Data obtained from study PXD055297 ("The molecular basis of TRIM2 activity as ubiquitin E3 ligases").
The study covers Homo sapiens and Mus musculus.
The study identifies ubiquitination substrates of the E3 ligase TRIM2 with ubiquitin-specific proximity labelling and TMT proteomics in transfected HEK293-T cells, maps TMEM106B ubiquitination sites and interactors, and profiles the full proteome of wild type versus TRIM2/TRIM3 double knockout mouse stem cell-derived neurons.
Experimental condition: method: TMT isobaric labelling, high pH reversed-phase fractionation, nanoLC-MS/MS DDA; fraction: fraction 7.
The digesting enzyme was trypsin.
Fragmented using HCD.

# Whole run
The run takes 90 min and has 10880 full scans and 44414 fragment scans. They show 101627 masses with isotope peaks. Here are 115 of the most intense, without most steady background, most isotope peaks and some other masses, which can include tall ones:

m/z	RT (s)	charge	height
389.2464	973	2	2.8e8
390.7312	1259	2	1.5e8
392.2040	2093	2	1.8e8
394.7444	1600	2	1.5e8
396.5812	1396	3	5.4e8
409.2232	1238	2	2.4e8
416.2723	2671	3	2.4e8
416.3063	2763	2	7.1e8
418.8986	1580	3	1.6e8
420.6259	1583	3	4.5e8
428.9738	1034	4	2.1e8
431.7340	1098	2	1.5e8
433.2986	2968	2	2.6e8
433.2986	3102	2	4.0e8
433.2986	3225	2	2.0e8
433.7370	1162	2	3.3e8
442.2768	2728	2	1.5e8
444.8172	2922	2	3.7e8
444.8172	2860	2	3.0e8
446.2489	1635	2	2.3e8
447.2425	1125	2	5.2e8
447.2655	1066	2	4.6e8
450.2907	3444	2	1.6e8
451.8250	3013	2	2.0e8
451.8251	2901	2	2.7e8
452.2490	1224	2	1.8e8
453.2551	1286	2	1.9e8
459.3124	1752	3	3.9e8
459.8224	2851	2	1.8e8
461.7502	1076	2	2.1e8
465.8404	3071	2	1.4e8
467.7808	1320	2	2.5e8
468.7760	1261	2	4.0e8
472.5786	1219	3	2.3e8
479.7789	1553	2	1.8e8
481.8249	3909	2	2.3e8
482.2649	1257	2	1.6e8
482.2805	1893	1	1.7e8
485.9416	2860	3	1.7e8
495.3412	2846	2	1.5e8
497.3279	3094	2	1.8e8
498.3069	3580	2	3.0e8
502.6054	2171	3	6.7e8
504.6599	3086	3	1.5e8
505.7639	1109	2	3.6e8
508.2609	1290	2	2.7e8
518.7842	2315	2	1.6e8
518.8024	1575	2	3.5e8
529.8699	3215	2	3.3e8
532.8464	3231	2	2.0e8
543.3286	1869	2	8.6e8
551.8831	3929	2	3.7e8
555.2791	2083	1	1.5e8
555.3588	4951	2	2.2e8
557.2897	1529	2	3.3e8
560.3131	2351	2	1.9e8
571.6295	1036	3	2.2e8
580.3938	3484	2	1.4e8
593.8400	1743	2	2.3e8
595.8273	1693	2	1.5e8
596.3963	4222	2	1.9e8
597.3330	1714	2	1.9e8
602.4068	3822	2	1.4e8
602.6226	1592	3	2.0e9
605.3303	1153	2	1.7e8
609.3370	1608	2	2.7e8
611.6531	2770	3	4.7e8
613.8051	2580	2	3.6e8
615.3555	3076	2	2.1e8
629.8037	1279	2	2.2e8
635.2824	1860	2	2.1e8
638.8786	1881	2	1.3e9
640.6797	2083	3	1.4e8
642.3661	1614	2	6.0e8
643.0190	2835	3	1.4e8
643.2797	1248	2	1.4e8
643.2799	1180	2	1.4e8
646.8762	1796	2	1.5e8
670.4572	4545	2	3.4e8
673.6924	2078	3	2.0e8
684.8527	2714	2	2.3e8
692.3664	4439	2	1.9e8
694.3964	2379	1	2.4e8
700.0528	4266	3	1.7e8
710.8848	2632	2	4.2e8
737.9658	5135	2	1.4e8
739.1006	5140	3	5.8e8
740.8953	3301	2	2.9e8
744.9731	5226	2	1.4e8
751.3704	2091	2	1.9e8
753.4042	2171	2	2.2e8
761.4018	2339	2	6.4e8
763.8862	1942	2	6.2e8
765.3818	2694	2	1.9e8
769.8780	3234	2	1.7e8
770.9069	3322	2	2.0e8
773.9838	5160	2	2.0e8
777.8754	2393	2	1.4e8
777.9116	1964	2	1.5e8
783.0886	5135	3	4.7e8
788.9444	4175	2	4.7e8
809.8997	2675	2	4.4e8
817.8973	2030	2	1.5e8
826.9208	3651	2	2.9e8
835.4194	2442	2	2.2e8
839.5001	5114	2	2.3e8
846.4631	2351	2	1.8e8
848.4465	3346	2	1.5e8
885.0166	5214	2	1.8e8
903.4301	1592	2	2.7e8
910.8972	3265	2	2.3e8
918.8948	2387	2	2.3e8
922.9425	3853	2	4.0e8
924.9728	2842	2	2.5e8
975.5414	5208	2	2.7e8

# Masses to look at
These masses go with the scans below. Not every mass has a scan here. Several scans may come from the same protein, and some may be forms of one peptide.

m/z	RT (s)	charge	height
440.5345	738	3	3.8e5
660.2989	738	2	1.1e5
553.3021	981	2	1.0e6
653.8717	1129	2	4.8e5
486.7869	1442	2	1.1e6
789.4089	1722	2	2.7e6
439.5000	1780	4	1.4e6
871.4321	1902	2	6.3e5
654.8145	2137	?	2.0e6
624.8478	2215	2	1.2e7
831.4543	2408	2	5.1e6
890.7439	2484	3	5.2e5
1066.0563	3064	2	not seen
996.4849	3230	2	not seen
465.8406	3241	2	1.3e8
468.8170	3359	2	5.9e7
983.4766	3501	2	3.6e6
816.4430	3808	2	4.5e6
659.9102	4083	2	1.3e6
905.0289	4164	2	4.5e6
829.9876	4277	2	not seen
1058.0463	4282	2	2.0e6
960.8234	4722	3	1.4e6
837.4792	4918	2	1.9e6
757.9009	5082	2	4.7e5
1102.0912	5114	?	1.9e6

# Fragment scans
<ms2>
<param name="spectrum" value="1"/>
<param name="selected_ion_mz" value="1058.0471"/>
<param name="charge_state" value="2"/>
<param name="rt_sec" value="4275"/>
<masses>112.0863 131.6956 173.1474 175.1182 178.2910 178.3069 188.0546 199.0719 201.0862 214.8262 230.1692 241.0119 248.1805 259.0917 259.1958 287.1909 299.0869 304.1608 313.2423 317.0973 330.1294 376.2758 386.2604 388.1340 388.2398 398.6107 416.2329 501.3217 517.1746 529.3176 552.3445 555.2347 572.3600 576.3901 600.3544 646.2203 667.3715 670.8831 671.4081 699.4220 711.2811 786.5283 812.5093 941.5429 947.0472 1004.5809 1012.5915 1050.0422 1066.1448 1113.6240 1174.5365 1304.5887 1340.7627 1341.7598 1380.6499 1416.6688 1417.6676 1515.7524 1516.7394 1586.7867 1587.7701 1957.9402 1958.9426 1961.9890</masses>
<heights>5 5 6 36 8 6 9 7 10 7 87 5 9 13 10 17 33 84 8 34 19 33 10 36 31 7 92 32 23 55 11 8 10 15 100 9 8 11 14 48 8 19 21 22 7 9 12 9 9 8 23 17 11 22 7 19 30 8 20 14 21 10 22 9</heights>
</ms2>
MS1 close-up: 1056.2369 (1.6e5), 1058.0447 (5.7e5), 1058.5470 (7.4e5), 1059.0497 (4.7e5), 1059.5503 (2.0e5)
Possible sequences: {"(+229.16)-GEIAVLEATVQNNQDER": "confident"}
Fragment assignments: b4 (600.3544) | b2 (416.2329) | cleaved tag (230.1692) | y2 (304.1608) | b3 (529.3176) | b5 (699.4220) | y1 (175.1182) | a3 (501.3217) | a2 (388.2398) | y12 isotope (1417.6676) | y10 (1174.5365) | b7 (941.5429) | b6 (812.5093) | y12 (1416.6688) | b1 (287.1909) | y14 (1586.7867) | b8 (1012.5915) | b11 (1340.7627) | a4 (572.3600) | EA internal (201.0862) | a1 (259.1958) | y13 (1515.7524) | b9 (1113.6240) | immonium R-NH3 (112.0863)

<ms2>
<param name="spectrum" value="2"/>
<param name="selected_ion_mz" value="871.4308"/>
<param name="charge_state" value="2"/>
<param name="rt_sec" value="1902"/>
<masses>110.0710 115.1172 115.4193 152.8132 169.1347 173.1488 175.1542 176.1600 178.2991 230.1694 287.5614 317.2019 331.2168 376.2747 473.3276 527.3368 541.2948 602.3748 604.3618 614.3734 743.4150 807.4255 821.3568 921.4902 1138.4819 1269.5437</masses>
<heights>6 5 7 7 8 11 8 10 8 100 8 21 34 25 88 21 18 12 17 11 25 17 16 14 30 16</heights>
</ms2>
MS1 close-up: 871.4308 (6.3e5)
Possible sequences: {"(+229.16)-STC(+57.02)NETSEMPK(+229.16)": "confident"}
Fragment assignments: cleaved tag (230.1694) | y2 (473.3276) | b8 (1138.4819) | y1 (376.2747) | b1 (317.2019) | y3 (604.3618) | b5 (821.3568) | b9 (1269.5437) | y6 (921.4902)

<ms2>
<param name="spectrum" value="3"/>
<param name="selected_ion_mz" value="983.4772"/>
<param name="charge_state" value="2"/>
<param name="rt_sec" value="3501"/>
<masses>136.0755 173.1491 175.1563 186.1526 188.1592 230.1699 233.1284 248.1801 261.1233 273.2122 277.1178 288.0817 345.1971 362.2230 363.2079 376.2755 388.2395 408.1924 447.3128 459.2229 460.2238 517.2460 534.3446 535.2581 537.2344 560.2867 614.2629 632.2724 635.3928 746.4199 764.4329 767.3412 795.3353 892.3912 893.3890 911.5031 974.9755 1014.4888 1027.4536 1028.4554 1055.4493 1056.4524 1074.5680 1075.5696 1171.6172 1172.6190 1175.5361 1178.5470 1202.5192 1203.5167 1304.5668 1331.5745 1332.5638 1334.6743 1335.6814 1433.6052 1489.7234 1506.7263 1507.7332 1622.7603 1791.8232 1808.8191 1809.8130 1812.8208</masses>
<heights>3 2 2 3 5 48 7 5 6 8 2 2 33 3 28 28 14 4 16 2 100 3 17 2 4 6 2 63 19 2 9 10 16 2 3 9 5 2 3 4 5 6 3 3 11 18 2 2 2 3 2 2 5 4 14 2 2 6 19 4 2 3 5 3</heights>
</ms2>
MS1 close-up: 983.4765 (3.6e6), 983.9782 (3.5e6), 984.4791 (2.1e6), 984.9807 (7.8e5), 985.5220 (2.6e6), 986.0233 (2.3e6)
Possible sequences: {"(+229.16)-DN(+0.98)GDYPYFETSAK(+229.16)": "confident"}
Fragment assignments: b2 (460.2238) | b4 (632.2724) | cleaved tag (230.1699) | b1 (345.1971) | y1 (376.2755) | y4 (635.3928) | y3 (534.3446) | b5 (795.3353) | y2 (447.3128) | y8 (1171.6172) | a5 (767.3412) | y5 (764.4329) | y6 (911.5031) | YP-CO internal (233.1284) | b7 isotope (1056.4524) | YP internal (261.1233) | y11 (1506.7263) | b7 (1055.4493) | y9 (1334.6743) | PYF internal (408.1924) | PYFE internal (537.2344) | y7 isotope (1075.5696) | b8 isotope (1203.5167) | b3 (517.2460) | immonium Y (136.0755) | y7 (1074.5680) | a7 (1027.4536) | b8 (1202.5192) | FE internal (277.1178) | b6 (892.3912) | b4-H2O (614.2629) | y5-H2O (746.4199) | N(+0.98)GD internal (288.0817)

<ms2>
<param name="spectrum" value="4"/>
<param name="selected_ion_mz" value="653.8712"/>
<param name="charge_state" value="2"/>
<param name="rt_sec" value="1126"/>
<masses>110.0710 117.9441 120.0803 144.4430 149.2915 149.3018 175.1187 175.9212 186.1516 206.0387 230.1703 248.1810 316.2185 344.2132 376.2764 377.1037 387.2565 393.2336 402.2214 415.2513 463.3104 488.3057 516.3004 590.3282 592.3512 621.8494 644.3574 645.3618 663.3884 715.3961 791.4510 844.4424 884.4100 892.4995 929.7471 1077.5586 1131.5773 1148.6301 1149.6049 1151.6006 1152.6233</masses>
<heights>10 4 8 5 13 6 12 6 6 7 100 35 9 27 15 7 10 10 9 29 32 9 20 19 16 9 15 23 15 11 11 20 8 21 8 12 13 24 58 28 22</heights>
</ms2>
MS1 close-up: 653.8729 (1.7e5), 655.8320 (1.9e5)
Possible sequences: {"(+229.16)-NATQAESK(+229.16)": "confident"}
Fragment assignments: cleaved tag (230.1703) | y2 (463.3104) | b2 (415.2513) | b1 (344.2132) | precursor-NH3++ (645.3618) | y6 (892.4995) | b3 (516.3004) | b6 (844.4424) | y3 (592.3512) | y1 (376.2764) | b4 (644.3574) | y4 (663.3884) | b5 (715.3961) | y5 (791.4510) | a2 (387.2565) | a3 (488.3057) | a1 (316.2185)

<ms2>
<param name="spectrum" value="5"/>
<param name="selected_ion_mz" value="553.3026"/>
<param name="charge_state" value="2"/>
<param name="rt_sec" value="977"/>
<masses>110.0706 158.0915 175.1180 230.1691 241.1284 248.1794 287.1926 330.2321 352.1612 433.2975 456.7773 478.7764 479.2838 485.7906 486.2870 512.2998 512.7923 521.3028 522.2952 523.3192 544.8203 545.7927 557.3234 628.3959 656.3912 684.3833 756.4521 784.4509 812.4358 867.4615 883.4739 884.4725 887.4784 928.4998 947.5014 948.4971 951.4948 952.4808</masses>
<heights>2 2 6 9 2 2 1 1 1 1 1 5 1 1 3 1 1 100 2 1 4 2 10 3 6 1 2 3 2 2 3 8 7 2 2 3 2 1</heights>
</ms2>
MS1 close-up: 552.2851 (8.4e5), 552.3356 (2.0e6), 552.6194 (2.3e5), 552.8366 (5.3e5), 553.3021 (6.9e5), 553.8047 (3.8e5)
Possible sequences: {"(+229.16)-GAGAAVQM(+15.99)R": "confident"}
Fragment assignments: precursor-CH4SO++ (521.3028) | b5 (557.3234) | cleaved tag (230.1691) | y1 (175.1180) | b6 (656.3912) | a6 (628.3959) | b4 (486.2870) | b7 (784.4509) | a7 (756.4521) | y1-NH3 (158.0915) | b1 (287.1926) | a2 (330.2321)

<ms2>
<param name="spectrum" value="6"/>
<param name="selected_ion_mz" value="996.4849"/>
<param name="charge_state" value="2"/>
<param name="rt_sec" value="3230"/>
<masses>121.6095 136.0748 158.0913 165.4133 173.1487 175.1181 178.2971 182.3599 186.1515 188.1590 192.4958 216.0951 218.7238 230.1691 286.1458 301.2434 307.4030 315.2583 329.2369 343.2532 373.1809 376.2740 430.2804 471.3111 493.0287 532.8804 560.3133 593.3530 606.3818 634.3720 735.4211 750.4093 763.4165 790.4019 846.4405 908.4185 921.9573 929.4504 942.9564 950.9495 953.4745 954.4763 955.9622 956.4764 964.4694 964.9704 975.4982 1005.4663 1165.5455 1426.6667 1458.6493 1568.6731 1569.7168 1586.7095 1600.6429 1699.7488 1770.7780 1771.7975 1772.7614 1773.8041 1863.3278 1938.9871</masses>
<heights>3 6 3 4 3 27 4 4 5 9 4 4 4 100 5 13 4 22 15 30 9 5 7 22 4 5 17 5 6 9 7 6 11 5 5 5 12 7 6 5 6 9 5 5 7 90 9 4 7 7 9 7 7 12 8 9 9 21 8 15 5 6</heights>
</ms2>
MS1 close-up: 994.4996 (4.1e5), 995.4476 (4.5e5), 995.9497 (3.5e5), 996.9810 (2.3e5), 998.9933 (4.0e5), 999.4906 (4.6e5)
Possible sequences: {"(+229.16)-IQYEM(+15.99)EYTEGISQR": "fairly confident"}
Fragment assignments: cleaved tag (230.1691) | b1 (343.2532) | y1 (175.1181) | b2 (471.3111) | a1 (315.2583) | y5 (560.3133) | b4 (763.4165) | b6-CH4SO (975.4982) | y3-NH3 (373.1809) | b3 (634.3720) | a4 (735.4211) | y10-CH4SO (1165.5455) | a3 (606.3818) | immonium Y (136.0748) | y7 (790.4019) | y1-NH3 (158.0913)

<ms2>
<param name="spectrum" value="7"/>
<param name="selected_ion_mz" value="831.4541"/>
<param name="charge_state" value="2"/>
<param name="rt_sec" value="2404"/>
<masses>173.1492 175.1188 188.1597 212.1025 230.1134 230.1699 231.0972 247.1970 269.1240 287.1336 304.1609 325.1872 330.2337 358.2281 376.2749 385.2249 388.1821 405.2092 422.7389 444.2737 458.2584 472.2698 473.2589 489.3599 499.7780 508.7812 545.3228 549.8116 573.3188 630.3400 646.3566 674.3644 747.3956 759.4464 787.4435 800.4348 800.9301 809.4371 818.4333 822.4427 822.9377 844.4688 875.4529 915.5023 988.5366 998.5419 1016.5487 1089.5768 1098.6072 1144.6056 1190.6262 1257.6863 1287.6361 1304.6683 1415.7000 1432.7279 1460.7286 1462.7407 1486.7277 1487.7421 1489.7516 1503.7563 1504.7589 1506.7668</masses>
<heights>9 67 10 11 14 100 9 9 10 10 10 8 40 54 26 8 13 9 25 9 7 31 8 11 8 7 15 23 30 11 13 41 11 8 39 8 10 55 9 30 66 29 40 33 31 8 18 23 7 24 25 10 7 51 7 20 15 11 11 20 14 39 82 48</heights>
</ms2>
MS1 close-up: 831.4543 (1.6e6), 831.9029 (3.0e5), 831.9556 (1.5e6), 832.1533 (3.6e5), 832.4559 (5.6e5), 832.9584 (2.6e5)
Possible sequences: {"(+229.16)-QNTTLGATQLTER": "confident"}
Fragment assignments: cleaved tag (230.1699) | y1 (175.1188) | precursor-NH3++ (822.9377) | b1 (358.2281) | y12 (1304.6683) | b4 (674.3644) | a1 (330.2337) | y8 (875.4529) | b5 (787.4435) | b7 (915.5023) | b2 (472.2698) | y9 (988.5366) | precursor-H2O++ (822.4427) | b3 (573.3188) | b6 (844.4688) | y11 (1190.6262) | b9 (1144.6056) | y10 (1089.5768) | b8 (1016.5487) | a3 (545.3228) | TQ internal (230.1134) | y5 (646.3566) | y3-NH3 (388.1821) | y6 (747.3956) | TQ-H2O internal (212.1025) | b10 (1257.6863) | y2-NH3 (287.1336) | y2 (304.1609) | a2 (444.2737) | y3 (405.2092) | y7 (818.4333) | TE internal (231.0972) | y7-H2O (800.4348) | b8-H2O (998.5419) | y12-NH3 (1287.6361)

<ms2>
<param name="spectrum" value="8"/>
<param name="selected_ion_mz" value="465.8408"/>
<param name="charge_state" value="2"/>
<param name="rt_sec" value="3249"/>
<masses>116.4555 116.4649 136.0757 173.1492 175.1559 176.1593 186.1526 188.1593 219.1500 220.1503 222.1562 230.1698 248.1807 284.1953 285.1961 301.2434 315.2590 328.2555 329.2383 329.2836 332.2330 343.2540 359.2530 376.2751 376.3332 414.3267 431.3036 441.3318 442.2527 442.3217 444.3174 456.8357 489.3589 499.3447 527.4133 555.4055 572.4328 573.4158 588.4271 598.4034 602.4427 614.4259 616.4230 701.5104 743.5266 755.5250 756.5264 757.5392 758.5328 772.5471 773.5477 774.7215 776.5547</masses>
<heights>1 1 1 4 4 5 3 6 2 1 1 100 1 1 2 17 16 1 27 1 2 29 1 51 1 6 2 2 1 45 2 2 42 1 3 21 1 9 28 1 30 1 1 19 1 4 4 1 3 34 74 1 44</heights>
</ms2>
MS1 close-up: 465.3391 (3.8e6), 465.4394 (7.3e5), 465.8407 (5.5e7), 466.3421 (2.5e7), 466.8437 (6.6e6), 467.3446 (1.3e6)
Possible sequences: unassigned

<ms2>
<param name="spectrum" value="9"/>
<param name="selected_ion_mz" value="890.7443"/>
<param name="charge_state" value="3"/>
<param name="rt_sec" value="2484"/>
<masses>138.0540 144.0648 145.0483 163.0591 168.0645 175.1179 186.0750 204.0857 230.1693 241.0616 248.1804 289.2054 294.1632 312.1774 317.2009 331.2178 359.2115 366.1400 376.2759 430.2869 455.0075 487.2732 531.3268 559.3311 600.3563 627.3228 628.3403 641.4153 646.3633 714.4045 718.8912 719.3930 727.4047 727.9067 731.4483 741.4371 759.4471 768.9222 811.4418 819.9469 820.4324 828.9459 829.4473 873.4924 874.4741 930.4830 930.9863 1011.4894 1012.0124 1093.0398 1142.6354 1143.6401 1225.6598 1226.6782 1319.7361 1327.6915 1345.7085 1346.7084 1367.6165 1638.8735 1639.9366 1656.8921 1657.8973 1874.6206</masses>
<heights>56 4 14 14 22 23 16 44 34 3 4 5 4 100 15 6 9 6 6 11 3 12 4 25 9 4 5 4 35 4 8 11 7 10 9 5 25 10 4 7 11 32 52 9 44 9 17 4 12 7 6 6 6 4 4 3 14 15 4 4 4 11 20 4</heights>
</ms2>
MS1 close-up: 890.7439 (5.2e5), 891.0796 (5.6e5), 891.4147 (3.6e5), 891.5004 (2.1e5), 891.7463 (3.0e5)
Possible sequences: {"(+229.16)-EQIN(+1216.42)ISLDHR": "fairly confident"}
Fragment assignments: y2 (312.1774) | ox HexNAc fragment (138.0540) | Y1++ isotope (829.4473) | ox HexNAc (204.0857) | cleaved tag (230.1693) | Y1++ (828.9459) | y1 (175.1179) | ox HexNAc-2H2O (168.0645) | Y1 isotope (1657.8973) | Y2++ isotope (930.9863) | ox HexNAc-H2O (186.0750) | b2 (487.2732) | Y1 (1656.8921) | Y0++ isotope (727.9067) | b1 (359.2115) | Y2++ (930.4830) | b3 (600.3563) | Y0++ (727.4047) | ox HexHexNAc (366.1400) | b8 isotope (1143.6401) | b8 (1142.6354) | a1 (331.2178) | b4 (714.4045) | Y3++ (1011.4894) | ox HexNAc fragment (144.0648) | y5 (627.3228)

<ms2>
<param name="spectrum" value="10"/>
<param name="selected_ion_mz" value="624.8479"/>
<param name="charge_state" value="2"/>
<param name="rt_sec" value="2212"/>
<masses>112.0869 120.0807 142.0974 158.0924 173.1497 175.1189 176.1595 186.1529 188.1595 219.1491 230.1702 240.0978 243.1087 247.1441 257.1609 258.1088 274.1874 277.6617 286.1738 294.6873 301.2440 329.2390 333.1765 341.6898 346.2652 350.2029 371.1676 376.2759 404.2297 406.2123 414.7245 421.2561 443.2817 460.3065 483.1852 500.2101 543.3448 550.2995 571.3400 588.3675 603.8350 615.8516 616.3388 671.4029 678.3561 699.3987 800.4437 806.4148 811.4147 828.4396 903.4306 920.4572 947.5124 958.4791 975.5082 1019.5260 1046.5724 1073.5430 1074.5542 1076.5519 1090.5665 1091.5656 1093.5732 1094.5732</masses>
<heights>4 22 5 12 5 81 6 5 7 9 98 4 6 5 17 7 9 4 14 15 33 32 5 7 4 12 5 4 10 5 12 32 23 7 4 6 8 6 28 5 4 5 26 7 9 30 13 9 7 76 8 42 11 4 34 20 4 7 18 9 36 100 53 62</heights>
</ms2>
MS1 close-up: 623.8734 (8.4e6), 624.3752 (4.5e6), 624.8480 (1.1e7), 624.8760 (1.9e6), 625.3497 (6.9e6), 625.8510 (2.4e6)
Possible sequences: {"(+229.16)-VNQQEFVR": "confident"}
Fragment assignments: cleaved tag (230.1702) | y1 (175.1189) | b5 (828.4396) | y7 (920.4572) | b6 (975.5082) | a1 (301.2440) | b1 (329.2390) | y3 (421.2561) | b4 (699.3987) | b3 (571.3400) | precursor-NH3++ (616.3388) | b2 (443.2817) | immonium F (120.0807) | y2-NH3 (257.1609) | a5 (800.4437) | y1-NH3 (158.0924) | a6 (947.5124) | y3-NH3 (404.2297) | y6 (806.4148) | y2 (274.1874) | FV-CO internal (219.1491) | y5 (678.3561) | a3 (543.3448) | y7-NH3 (903.4306) | b5-NH3 (811.4147) | a4 (671.4029) | QE internal (258.1088) | NQ internal (243.1087) | y4 (550.2995) | NQQE internal (500.2101) | FV internal (247.1441) | NQQ internal (371.1676) | b6-NH3 (958.4791) | immonium R-NH3 (112.0869) | QE-H2O internal (240.0978)

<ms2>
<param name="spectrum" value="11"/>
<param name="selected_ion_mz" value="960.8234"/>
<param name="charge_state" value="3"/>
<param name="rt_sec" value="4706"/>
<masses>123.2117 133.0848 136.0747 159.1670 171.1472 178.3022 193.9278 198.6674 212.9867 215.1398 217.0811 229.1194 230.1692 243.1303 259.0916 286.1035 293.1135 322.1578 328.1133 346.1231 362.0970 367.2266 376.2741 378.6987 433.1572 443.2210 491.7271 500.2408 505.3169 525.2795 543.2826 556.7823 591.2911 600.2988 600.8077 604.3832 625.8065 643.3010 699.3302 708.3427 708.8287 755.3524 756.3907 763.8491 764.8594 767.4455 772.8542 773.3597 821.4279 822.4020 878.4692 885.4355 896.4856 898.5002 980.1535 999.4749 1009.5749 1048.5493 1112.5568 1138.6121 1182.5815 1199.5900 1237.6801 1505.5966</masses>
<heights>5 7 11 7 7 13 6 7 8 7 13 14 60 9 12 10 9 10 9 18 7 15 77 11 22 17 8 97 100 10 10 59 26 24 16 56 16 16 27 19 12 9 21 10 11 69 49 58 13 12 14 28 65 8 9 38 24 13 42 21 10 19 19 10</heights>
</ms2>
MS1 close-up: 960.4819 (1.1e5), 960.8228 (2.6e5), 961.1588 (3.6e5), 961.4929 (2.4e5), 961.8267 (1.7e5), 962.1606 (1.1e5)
Possible sequences: {"(+229.16)-HM(+15.99)ELENISSEEVVELEYVEK(+229.16)": "confident"}
Fragment assignments: y2 (505.3169) | b6++ (500.2408) | y1 (376.2741) | y4 (767.4455) | y5 (896.4856) | cleaved tag (230.1692) | b7++ (556.7823) | b11++ isotope (773.3597) | y3 (604.3832) | b11++ (772.8542) | b7 (1112.5568) | b6 (999.4749) | b5 (885.4355) | b10-H2O++ (699.3302) | b8-H2O++ (591.2911) | y6 (1009.5749) | b8++ (600.2988) | SSEE internal (433.1572) | b4 (756.3907) | y7 (1138.6121) | b8 (1199.5900) | y8 (1237.6801) | b10++ (708.3427) | SEE internal (346.1231) | b5++ (443.2210) | b3 (643.3010) | b1 (367.2266) | EV internal (229.1194) | y5-H2O (878.4692) | b5-CH4SO (821.4279) | SE internal (217.0811) | EE internal (259.0916) | b12++ (822.4020) | b4++ (378.6987) | immonium Y (136.0747) | b11-H2O++ (763.8491) | b8-NH3 (1182.5815) | b3++ (322.1578) | EY internal (293.1135) | SEE-H2O internal (328.1133) | b6-NH3++ (491.7271)

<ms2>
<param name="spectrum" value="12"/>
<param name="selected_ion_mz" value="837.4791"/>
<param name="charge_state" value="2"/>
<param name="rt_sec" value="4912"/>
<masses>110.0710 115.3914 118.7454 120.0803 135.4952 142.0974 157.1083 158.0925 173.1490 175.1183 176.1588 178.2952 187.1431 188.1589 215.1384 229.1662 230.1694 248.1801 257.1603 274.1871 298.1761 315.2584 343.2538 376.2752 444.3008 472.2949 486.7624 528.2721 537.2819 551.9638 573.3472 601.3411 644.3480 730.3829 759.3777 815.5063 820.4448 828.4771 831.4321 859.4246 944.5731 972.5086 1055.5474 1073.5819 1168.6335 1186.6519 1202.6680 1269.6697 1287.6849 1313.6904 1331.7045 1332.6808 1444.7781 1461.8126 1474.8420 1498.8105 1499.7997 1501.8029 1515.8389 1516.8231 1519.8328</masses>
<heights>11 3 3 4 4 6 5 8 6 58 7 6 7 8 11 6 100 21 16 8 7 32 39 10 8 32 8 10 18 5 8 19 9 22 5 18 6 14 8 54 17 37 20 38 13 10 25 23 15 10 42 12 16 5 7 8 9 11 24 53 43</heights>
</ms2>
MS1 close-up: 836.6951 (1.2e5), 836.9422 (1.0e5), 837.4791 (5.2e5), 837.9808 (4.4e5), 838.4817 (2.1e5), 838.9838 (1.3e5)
Possible sequences: {"(+229.16)-IEEEELTLTIVR": "confident"}
Fragment assignments: cleaved tag (230.1694) | y1 (175.1183) | b5 (859.4246) | y11 (1331.7045) | b1 (343.2538) | b6 (972.5086) | b2 (472.2949) | a1 (315.2584) | y10 (1202.6680) | b9-H2O (1269.6697) | b4 (730.3829) | b7-H2O (1055.5474) | b3 (601.3411) | y8 (944.5731) | y2-NH3 (257.1603) | b9 (1287.6849) | precursor-H2O++ (828.4771) | b8-H2O (1168.6335) | LT internal (215.1384) | y11-H2O (1313.6904) | b8 (1186.6519) | a2 (444.3008) | a3 (573.3472) | a5 (831.4321) | y2 (274.1871) | y1-NH3 (158.0925) | LT-CO internal (187.1431) | y1-H2O (157.1083)

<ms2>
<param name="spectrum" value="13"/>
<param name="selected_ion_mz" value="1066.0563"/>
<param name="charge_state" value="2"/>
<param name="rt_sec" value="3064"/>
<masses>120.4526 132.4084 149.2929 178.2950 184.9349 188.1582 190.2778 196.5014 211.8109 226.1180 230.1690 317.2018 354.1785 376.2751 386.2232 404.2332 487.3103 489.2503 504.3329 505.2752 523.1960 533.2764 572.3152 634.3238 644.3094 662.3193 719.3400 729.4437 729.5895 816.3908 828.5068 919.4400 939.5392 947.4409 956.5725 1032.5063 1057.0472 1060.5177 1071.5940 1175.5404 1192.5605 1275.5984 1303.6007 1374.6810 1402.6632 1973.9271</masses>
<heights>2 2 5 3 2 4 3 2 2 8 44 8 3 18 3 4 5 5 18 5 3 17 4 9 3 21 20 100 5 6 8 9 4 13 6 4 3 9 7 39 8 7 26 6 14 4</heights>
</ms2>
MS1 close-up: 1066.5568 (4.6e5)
Possible sequences: {"(+229.16)-SSEEGPMLDQVPQQK(+229.16)": "confident"}
Fragment assignments: y4 (729.4437) | cleaved tag (230.1690) | b9 (1175.5404) | b10 (1303.6007) | b4 (662.3193) | b5 (719.3400) | y1 (376.2751) | y2 (504.3329) | b3 (533.2764) | b11 (1402.6632) | b7 (947.4409) | a4 (634.3238) | b8 (1060.5177) | a7 (919.4400) | b1 (317.2018) | y5 (828.5068) | PQ internal (226.1180) | a10 (1275.5984) | y7 (1071.5940) | b6 (816.3908) | y6 (956.5725) | a11 (1374.6810) | a3 (505.2752) | y2-NH3 (487.3103) | b2 (404.2332) | y6-NH3 (939.5392) | precursor-H2O++ (1057.0472) | PQQ internal (354.1785) | b4-H2O (644.3094) | b2-H2O (386.2232)

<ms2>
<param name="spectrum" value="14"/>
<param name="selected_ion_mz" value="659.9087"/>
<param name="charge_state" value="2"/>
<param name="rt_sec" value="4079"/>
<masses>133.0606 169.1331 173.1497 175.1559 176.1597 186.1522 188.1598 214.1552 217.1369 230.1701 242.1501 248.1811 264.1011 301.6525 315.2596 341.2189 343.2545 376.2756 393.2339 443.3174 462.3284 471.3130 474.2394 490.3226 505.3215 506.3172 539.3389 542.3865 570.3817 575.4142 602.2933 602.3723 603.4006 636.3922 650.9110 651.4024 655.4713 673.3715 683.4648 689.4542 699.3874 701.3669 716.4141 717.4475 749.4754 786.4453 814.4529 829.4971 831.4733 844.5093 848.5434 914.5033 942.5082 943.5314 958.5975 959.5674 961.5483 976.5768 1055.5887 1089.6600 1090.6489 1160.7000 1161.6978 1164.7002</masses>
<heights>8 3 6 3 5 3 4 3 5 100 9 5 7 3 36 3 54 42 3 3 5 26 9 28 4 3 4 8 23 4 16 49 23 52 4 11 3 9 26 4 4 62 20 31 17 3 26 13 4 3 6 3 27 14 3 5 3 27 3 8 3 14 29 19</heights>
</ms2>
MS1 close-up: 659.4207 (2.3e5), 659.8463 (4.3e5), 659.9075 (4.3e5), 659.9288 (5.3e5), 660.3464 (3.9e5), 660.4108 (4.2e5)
Possible sequences: {"(+229.16)-IFLNPEK(+229.16)": "confident"}
Fragment assignments: cleaved tag (230.1701) | b1 (343.2545) | y3 (602.3723) | y1 (376.2756) | a1 (315.2596) | b4 (717.4475) | b2 (490.3226) | y6 (976.5768) | b3 (603.4006) | y4 (716.4141) | y5 (829.4971) | precursor-NH3++ (651.4024) | a2 (462.3284) | y4-NH3 (699.3874) | y2 (505.3215) | a3 (575.4142) | a4 (689.4542) | precursor-H2O++ (650.9110)

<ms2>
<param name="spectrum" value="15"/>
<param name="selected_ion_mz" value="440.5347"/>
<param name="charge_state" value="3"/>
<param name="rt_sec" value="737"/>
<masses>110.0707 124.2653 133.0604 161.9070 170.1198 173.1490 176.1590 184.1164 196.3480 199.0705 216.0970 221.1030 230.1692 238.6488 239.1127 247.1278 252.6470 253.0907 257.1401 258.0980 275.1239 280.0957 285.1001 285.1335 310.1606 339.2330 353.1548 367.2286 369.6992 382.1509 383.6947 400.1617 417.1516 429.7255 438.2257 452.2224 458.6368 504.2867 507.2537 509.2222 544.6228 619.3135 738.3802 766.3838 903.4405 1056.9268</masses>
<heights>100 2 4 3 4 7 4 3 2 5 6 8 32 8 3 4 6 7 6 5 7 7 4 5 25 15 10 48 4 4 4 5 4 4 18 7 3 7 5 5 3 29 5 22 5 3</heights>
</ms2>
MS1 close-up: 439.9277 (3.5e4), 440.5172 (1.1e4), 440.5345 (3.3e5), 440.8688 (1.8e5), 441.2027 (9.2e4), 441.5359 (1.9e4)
Possible sequences: {"(+229.16)-HHDFHHM(+15.99)N": "confident"}
Fragment assignments: immonium H (110.0707) | b1 (367.2286) | cleaved tag (230.1692) | b3 (619.3135) | b3++ (310.1606) | b4 (766.3838) | a1 (339.2330) | y3-CH4SO (353.1548) | HH internal (275.1239) | b5++ (452.2224) | y2 (280.0957) | b2 (504.2867) | HD internal (253.0907) | y2-CH4SO (216.0970) | FH-CO internal (257.1401) | b2++ (252.6470) | HDF internal (400.1617) | b5 (903.4405) | FH internal (285.1335) | y3 (417.1516) | HM(+15.99) internal (285.1001) | y1 (133.0604) | b4++ (383.6947) | HH-CO internal (247.1278) | b1++ (184.1164)

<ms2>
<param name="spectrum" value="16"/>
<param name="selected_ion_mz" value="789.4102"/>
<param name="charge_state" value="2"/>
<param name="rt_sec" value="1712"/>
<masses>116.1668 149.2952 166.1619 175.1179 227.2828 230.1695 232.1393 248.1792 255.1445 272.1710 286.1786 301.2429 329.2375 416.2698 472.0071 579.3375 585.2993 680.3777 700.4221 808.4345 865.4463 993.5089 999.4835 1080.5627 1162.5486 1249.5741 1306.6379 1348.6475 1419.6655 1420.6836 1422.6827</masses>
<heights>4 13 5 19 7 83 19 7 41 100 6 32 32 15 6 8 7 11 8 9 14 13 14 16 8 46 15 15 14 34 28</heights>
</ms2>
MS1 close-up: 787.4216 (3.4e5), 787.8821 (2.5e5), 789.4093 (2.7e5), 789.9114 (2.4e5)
Possible sequences: {"(+229.16)-VSYTQGQSPEPR": "confident"}
Fragment assignments: y2 (272.1710) | cleaved tag (230.1695) | y11 (1249.5741) | y2-NH3 (255.1445) | a1 (301.2429) | b1 (329.2375) | y1 (175.1179) | b8 (1080.5627) | b2 (416.2698) | b10 (1306.6379) | y9 (999.4835) | b6 (865.4463) | b7 (993.5089) | b4 (680.3777) | b5 (808.4345) | y10 (1162.5486) | b3 (579.3375) | y5 (585.2993)

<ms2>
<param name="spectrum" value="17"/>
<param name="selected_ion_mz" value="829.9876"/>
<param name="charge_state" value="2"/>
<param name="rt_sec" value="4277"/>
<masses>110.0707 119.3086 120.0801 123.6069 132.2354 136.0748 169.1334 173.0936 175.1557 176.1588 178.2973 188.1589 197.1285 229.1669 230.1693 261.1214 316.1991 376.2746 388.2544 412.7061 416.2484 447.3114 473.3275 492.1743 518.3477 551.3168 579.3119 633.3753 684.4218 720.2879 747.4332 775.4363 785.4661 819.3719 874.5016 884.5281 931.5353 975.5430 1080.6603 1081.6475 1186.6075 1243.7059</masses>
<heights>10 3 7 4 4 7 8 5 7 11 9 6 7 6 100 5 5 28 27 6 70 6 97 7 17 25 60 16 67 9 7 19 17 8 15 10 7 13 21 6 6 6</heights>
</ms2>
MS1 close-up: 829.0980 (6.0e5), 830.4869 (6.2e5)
Possible sequences: {"(+229.16)-WYPVVTPNPK(+229.16)": "confident"}
Fragment assignments: cleaved tag (230.1693) | y2 (473.3275) | b1 (416.2484) | y4 (684.4218) | b2 (579.3119) | y1 (376.2746) | a1 (388.2544) | a2 (551.3168) | y8 (1080.6603) | b4 (775.4363) | y5 (785.4661) | b5 (874.5016) | b6 (975.5430) | y6 (884.5281) | PV-CO internal (169.1334) | immonium Y (136.0748) | PV internal (197.1285) | a4 (747.4332) | YP internal (261.1214)

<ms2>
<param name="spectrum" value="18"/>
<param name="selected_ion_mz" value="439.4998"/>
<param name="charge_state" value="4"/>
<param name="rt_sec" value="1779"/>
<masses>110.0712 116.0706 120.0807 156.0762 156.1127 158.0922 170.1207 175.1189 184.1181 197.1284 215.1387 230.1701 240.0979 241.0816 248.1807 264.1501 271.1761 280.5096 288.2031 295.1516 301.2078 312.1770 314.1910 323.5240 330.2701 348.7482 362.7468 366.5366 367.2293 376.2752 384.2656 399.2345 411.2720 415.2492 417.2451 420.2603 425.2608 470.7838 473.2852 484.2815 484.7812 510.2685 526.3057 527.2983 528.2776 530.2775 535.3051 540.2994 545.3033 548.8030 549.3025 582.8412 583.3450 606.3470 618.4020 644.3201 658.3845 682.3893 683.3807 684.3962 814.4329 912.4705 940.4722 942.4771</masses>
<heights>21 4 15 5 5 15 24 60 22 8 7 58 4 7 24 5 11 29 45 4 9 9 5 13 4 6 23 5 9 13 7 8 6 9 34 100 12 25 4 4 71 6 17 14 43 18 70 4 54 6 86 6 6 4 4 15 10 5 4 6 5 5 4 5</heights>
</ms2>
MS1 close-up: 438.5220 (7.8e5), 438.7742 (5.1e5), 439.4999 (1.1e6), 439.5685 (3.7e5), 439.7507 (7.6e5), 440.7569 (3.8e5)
Possible sequences: {"(+229.16)-HK(+229.16)DEEIQELR": "confident"}
Fragment assignments: b3++ (420.2603) | b5++ (549.3025) | b4++ (484.7812) | y1 (175.1189) | cleaved tag (230.1701) | y4 (545.3033) | y2 (288.2031) | y4-NH3 (528.2776) | y3 (417.2451) | b3+++ (280.5096) | b2++ (362.7468) | b1++ (184.1181) | immonium H (110.0712) | y1-NH3 (158.0922) | y4-H2O (527.2983) | b4+++ (323.5240) | y2-NH3 (271.1761) | y5 (658.3845) | b1 (367.2293) | y3-H2O (399.2345) | y4-H2O++ (264.1501) | b5+++ (366.5366) | b5-H2O++ (540.2994)
Probably mixed in: (+229.16)-ANDNFTIHR [z=3] - y2 (312.1770) | b2 (415.2492) | y3 (425.2608) | y4 (526.3057) | b3 (530.2775) | b4 (644.3201)

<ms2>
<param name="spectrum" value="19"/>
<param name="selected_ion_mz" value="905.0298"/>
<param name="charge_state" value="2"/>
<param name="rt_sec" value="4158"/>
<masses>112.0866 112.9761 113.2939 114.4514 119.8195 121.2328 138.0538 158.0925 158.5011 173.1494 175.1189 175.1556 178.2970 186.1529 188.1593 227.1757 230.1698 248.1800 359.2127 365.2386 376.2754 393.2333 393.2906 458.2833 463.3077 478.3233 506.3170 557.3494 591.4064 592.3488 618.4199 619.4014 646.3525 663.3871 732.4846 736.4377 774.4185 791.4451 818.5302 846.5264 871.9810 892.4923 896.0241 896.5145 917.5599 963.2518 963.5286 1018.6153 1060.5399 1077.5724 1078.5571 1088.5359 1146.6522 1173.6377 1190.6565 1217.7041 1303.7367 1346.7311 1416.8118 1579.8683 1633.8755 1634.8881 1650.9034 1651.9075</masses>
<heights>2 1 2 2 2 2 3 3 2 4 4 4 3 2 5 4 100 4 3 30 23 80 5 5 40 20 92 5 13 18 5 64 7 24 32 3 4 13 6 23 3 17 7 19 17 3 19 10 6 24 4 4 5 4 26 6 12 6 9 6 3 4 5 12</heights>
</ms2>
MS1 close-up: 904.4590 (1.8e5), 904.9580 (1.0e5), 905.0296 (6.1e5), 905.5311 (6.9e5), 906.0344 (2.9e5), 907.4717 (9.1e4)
Against scan 4, the neutral mass is about 502.32 Da heavier. The peaks in common include scan 4's y1, y2, y3, y4, y5 and y6. Shifted by that mass: that scan's b1 to 846.5264 (b5 here), b2 to 917.5599 (b6 here), b3 to 1018.6153 (b7 here), b5 to 1217.7041 (b9 here).
Possible sequences: {"(+229.16)-YLILNATQAESK(+229.16)": "confident"}
Fragment assignments: cleaved tag (230.1698) | b2 (506.3170) | b1 (393.2333) | b3 (619.4014) | y2 (463.3077) | b4 (732.4846) | a1 (365.2386) | y9 (1190.6565) | y4 (663.3871) | y8 (1077.5724) | y1 (376.2754) | b5 (846.5264) | a2 (478.3233) | y7 (963.5286) | precursor-NH3++ (896.5145) | y3 (592.3488) | y6 (892.4923) | b6 (917.5599) | a3 (591.4064) | y5 (791.4451) | y10 (1303.7367) | b7 (1018.6153) | y11 (1416.8118) | precursor-H2O++ (896.0241) | y8-NH3 (1060.5399) | b9 (1217.7041) | a5 (818.5302) | y9-NH3 (1173.6377) | y5-NH3 (774.4185) | LI internal (227.1757)

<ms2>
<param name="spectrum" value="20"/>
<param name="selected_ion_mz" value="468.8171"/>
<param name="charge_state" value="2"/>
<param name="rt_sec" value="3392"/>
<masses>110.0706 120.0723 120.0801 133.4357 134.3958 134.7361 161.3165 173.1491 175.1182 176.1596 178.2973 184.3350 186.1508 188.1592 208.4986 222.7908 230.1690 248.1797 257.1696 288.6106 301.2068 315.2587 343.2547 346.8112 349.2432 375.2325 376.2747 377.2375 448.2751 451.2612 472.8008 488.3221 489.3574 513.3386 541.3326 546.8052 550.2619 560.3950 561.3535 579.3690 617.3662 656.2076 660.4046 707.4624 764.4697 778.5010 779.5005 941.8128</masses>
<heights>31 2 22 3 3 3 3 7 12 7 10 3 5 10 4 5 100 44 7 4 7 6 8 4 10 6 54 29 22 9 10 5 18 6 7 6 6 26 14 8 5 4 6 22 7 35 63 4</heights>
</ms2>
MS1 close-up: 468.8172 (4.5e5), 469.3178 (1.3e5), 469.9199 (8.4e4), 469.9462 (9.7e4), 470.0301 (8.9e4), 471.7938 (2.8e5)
Possible sequences: no reliable match

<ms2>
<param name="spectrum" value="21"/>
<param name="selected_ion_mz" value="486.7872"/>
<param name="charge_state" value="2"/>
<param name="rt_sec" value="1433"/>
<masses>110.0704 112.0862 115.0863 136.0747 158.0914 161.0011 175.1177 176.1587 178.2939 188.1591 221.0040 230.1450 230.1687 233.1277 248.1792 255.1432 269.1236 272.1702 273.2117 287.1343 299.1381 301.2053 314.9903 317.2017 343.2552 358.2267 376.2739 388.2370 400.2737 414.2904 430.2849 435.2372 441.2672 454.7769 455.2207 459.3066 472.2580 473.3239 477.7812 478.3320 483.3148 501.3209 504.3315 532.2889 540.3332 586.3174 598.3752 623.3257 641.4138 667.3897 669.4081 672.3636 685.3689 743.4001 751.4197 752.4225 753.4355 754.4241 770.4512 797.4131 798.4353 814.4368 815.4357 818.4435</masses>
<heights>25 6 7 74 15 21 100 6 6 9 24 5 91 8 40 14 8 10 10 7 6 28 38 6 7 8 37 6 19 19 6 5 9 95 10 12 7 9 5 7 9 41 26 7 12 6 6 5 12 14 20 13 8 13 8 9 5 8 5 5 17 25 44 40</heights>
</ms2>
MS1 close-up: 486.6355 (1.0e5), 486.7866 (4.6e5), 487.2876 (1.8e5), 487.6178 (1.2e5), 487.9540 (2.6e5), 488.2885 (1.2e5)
Possible sequences: {"(+229.16)-ALSPAER": "confident"}
Fragment assignments: y1 (175.1177) | cleaved tag (230.1687) | b3 (501.3209) | b1 (301.2053) | b5 (669.4081) | b2 (414.2904) | y1-NH3 (158.0914) | y6 (672.3636) | a5 (641.4138) | a1 (273.2117) | y4-NH3 (455.2207) | a3 (473.3239) | b3-H2O (483.3148) | y2-NH3 (287.1343) | b4 (598.3752) | immonium R-NH3 (112.0862) | precursor-H2O++ (477.7812)

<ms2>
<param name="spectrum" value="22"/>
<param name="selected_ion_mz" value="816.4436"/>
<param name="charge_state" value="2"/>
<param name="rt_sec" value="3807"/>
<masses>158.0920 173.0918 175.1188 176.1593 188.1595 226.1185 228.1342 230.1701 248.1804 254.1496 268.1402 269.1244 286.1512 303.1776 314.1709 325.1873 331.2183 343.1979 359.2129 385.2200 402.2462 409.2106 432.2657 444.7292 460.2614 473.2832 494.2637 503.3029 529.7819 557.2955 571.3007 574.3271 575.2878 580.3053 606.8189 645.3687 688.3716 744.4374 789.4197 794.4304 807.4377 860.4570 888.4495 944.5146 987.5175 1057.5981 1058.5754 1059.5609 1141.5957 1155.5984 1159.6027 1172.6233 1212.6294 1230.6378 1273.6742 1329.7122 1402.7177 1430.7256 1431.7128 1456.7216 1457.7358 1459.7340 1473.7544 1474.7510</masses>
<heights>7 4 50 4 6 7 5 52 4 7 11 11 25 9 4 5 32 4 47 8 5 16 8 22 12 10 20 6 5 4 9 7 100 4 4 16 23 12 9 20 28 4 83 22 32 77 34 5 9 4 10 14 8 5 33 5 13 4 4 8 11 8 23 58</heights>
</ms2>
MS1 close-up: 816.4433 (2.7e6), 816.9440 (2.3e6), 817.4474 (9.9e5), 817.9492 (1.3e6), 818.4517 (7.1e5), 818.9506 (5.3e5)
Possible sequences: {"(+229.16)-ETDLEAVATAVQR": "confident"}
Fragment assignments: b3 (575.2878) | b6 (888.4495) | y10 (1057.5981) | cleaved tag (230.1701) | y1 (175.1188) | b1 (359.2129) | y12 (1273.6742) | b7 (987.5175) | a1 (331.2183) | precursor-H2O++ (807.4377) | y2-NH3 (286.1512) | b4 (688.3716) | y9 (944.5146) | y6 (645.3687) | y11 (1172.6233) | y7 (744.4374) | b2 (460.2614) | b9 (1159.6027) | y4 (473.2832) | y2 (303.1776) | b9-H2O (1141.5957) | b10-H2O (1212.6294) | y3-NH3 (385.2200) | a2 (432.2657) | y5 (574.3271) | y1-NH3 (158.0920) | VQ internal (228.1342) | y3 (402.2462) | b11 (1329.7122) | b10 (1230.6378) | AVAT internal (343.1979) | AT internal (173.0918) | LEA internal (314.1709) | a6 (860.4570) | y11-NH3 (1155.5984)

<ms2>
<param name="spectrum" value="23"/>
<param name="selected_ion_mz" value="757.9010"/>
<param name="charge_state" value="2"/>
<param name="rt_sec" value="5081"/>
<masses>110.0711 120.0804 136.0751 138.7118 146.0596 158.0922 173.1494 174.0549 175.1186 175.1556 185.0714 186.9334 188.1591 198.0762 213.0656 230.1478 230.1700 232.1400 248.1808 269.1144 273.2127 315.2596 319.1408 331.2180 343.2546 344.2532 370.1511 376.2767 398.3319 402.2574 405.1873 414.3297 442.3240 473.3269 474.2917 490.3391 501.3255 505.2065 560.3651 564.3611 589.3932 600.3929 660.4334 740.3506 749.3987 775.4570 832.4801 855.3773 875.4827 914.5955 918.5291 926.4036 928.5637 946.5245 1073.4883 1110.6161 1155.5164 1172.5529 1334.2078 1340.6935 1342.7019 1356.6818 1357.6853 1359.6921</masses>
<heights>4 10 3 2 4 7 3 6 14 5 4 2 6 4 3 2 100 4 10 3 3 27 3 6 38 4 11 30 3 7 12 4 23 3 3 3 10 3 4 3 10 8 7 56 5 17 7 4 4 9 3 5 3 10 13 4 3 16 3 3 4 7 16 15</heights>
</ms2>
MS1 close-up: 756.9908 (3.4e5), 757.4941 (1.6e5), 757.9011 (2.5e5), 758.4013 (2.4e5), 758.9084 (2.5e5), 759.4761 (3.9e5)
Possible sequences: {"(+229.16)-IVFADGNFW(+3.99)GR": "fairly confident"}
Fragment assignments: cleaved tag (230.1700) | y6 (740.3506) | b1 (343.2546) | a1 (315.2596) | b2 (442.3240) | b5 (775.4570) | y10 (1172.5529) | y1 (175.1186) | y9 (1073.4883) | y3-NH3 (405.1873) | immonium F (120.0804) | b7 (946.5245) | b3 (589.3932) | b6 (832.4801) | b4 (660.4334) | y1-NH3 (158.0922) | precursor-NH3++ (749.3987) | y2 (232.1400) | a2 (414.3297) | y7 (855.3773) | a7 (918.5291) | b10 (1340.6935) | y10-NH3 (1155.5164) | GNF internal (319.1408)

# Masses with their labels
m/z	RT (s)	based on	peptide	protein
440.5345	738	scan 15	(+229.16)-HHDFHHM(+15.99)N	Msmo1
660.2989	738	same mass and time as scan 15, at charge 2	(+229.16)-HHDFHHM(+15.99)N	Msmo1
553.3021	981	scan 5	(+229.16)-GAGAAVQM(+15.99)R	Scrib
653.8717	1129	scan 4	(+229.16)-NATQAESK(+229.16)	Ywhab
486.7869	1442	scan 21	(+229.16)-ALSPAER	Scrib (or a close relative)
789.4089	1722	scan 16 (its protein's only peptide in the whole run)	(+229.16)-VSYTQGQSPEPR	UPF0598 protein C8orf82 homolog (Q8VE95) (or a close relative) (rests on one peptide)
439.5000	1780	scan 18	(+229.16)-HK(+229.16)DEEIQELR	Kif20b
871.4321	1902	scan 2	(+229.16)-STC(+57.02)NETSEMPK(+229.16)	Kif20b
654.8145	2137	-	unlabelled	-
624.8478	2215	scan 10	(+229.16)-VNQQEFVR	Rps19
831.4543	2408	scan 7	(+229.16)-QNTTLGATQLTER	Pi4ka
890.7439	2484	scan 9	(+229.16)-EQIN(+1216.42)ISLDHR	Plod1
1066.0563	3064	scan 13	(+229.16)-SSEEGPMLDQVPQQK(+229.16)	Map4 (or a close relative)
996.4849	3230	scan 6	(+229.16)-IQYEM(+15.99)EYTEGISQR	Mff
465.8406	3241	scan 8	unlabelled	-
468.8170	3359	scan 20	unlabelled	-
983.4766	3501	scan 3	(+229.16)-DN(+0.98)GDYPYFETSAK(+229.16)	Rab9a
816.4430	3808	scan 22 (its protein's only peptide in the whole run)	(+229.16)-ETDLEAVATAVQR	Exoc3 (rests on one peptide)
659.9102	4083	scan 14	(+229.16)-IFLNPEK(+229.16)	Plod1
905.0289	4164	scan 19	(+229.16)-YLILNATQAESK(+229.16)	Ywhab
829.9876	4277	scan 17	(+229.16)-WYPVVTPNPK(+229.16)	Dab2ip
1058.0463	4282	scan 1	(+229.16)-GEIAVLEATVQNNQDER	Eea1
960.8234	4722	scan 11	(+229.16)-HM(+15.99)ELENISSEEVVELEYVEK(+229.16)	Wdr12
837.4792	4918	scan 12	(+229.16)-IEEEELTLTIVR	Scrib
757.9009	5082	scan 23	(+229.16)-IVFADGNFW(+3.99)GR	Oat
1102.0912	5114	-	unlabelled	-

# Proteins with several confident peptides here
- Scans 2 and 18: 2 peptides of Kinesin-like protein KIF20B (Kif20b, Q80WE4). These scans cover residues 763-773 and 1496-1505 of its 1774 residues.
- Scans 4 and 19: 2 peptides of 14-3-3 protein beta/alpha (Ywhab, Q9CQV8). These scans cover residues 106-117 of its 246 residues.
- Scans 5, 12 and 21: 3 peptides of Protein scribble homolog (Scrib, Q80U72). These scans cover residues 708-719, 788-796 and 1494-1500 of its 1665 residues. 1 of the peptides could also come from a close relative.
- Scans 9 and 14: 2 peptides of Procollagen-lysine,2-oxoglutarate 5-dioxygenase 1 (Plod1, Q9R0E2). These scans cover residues 187-193 and 195-204 of its 728 residues.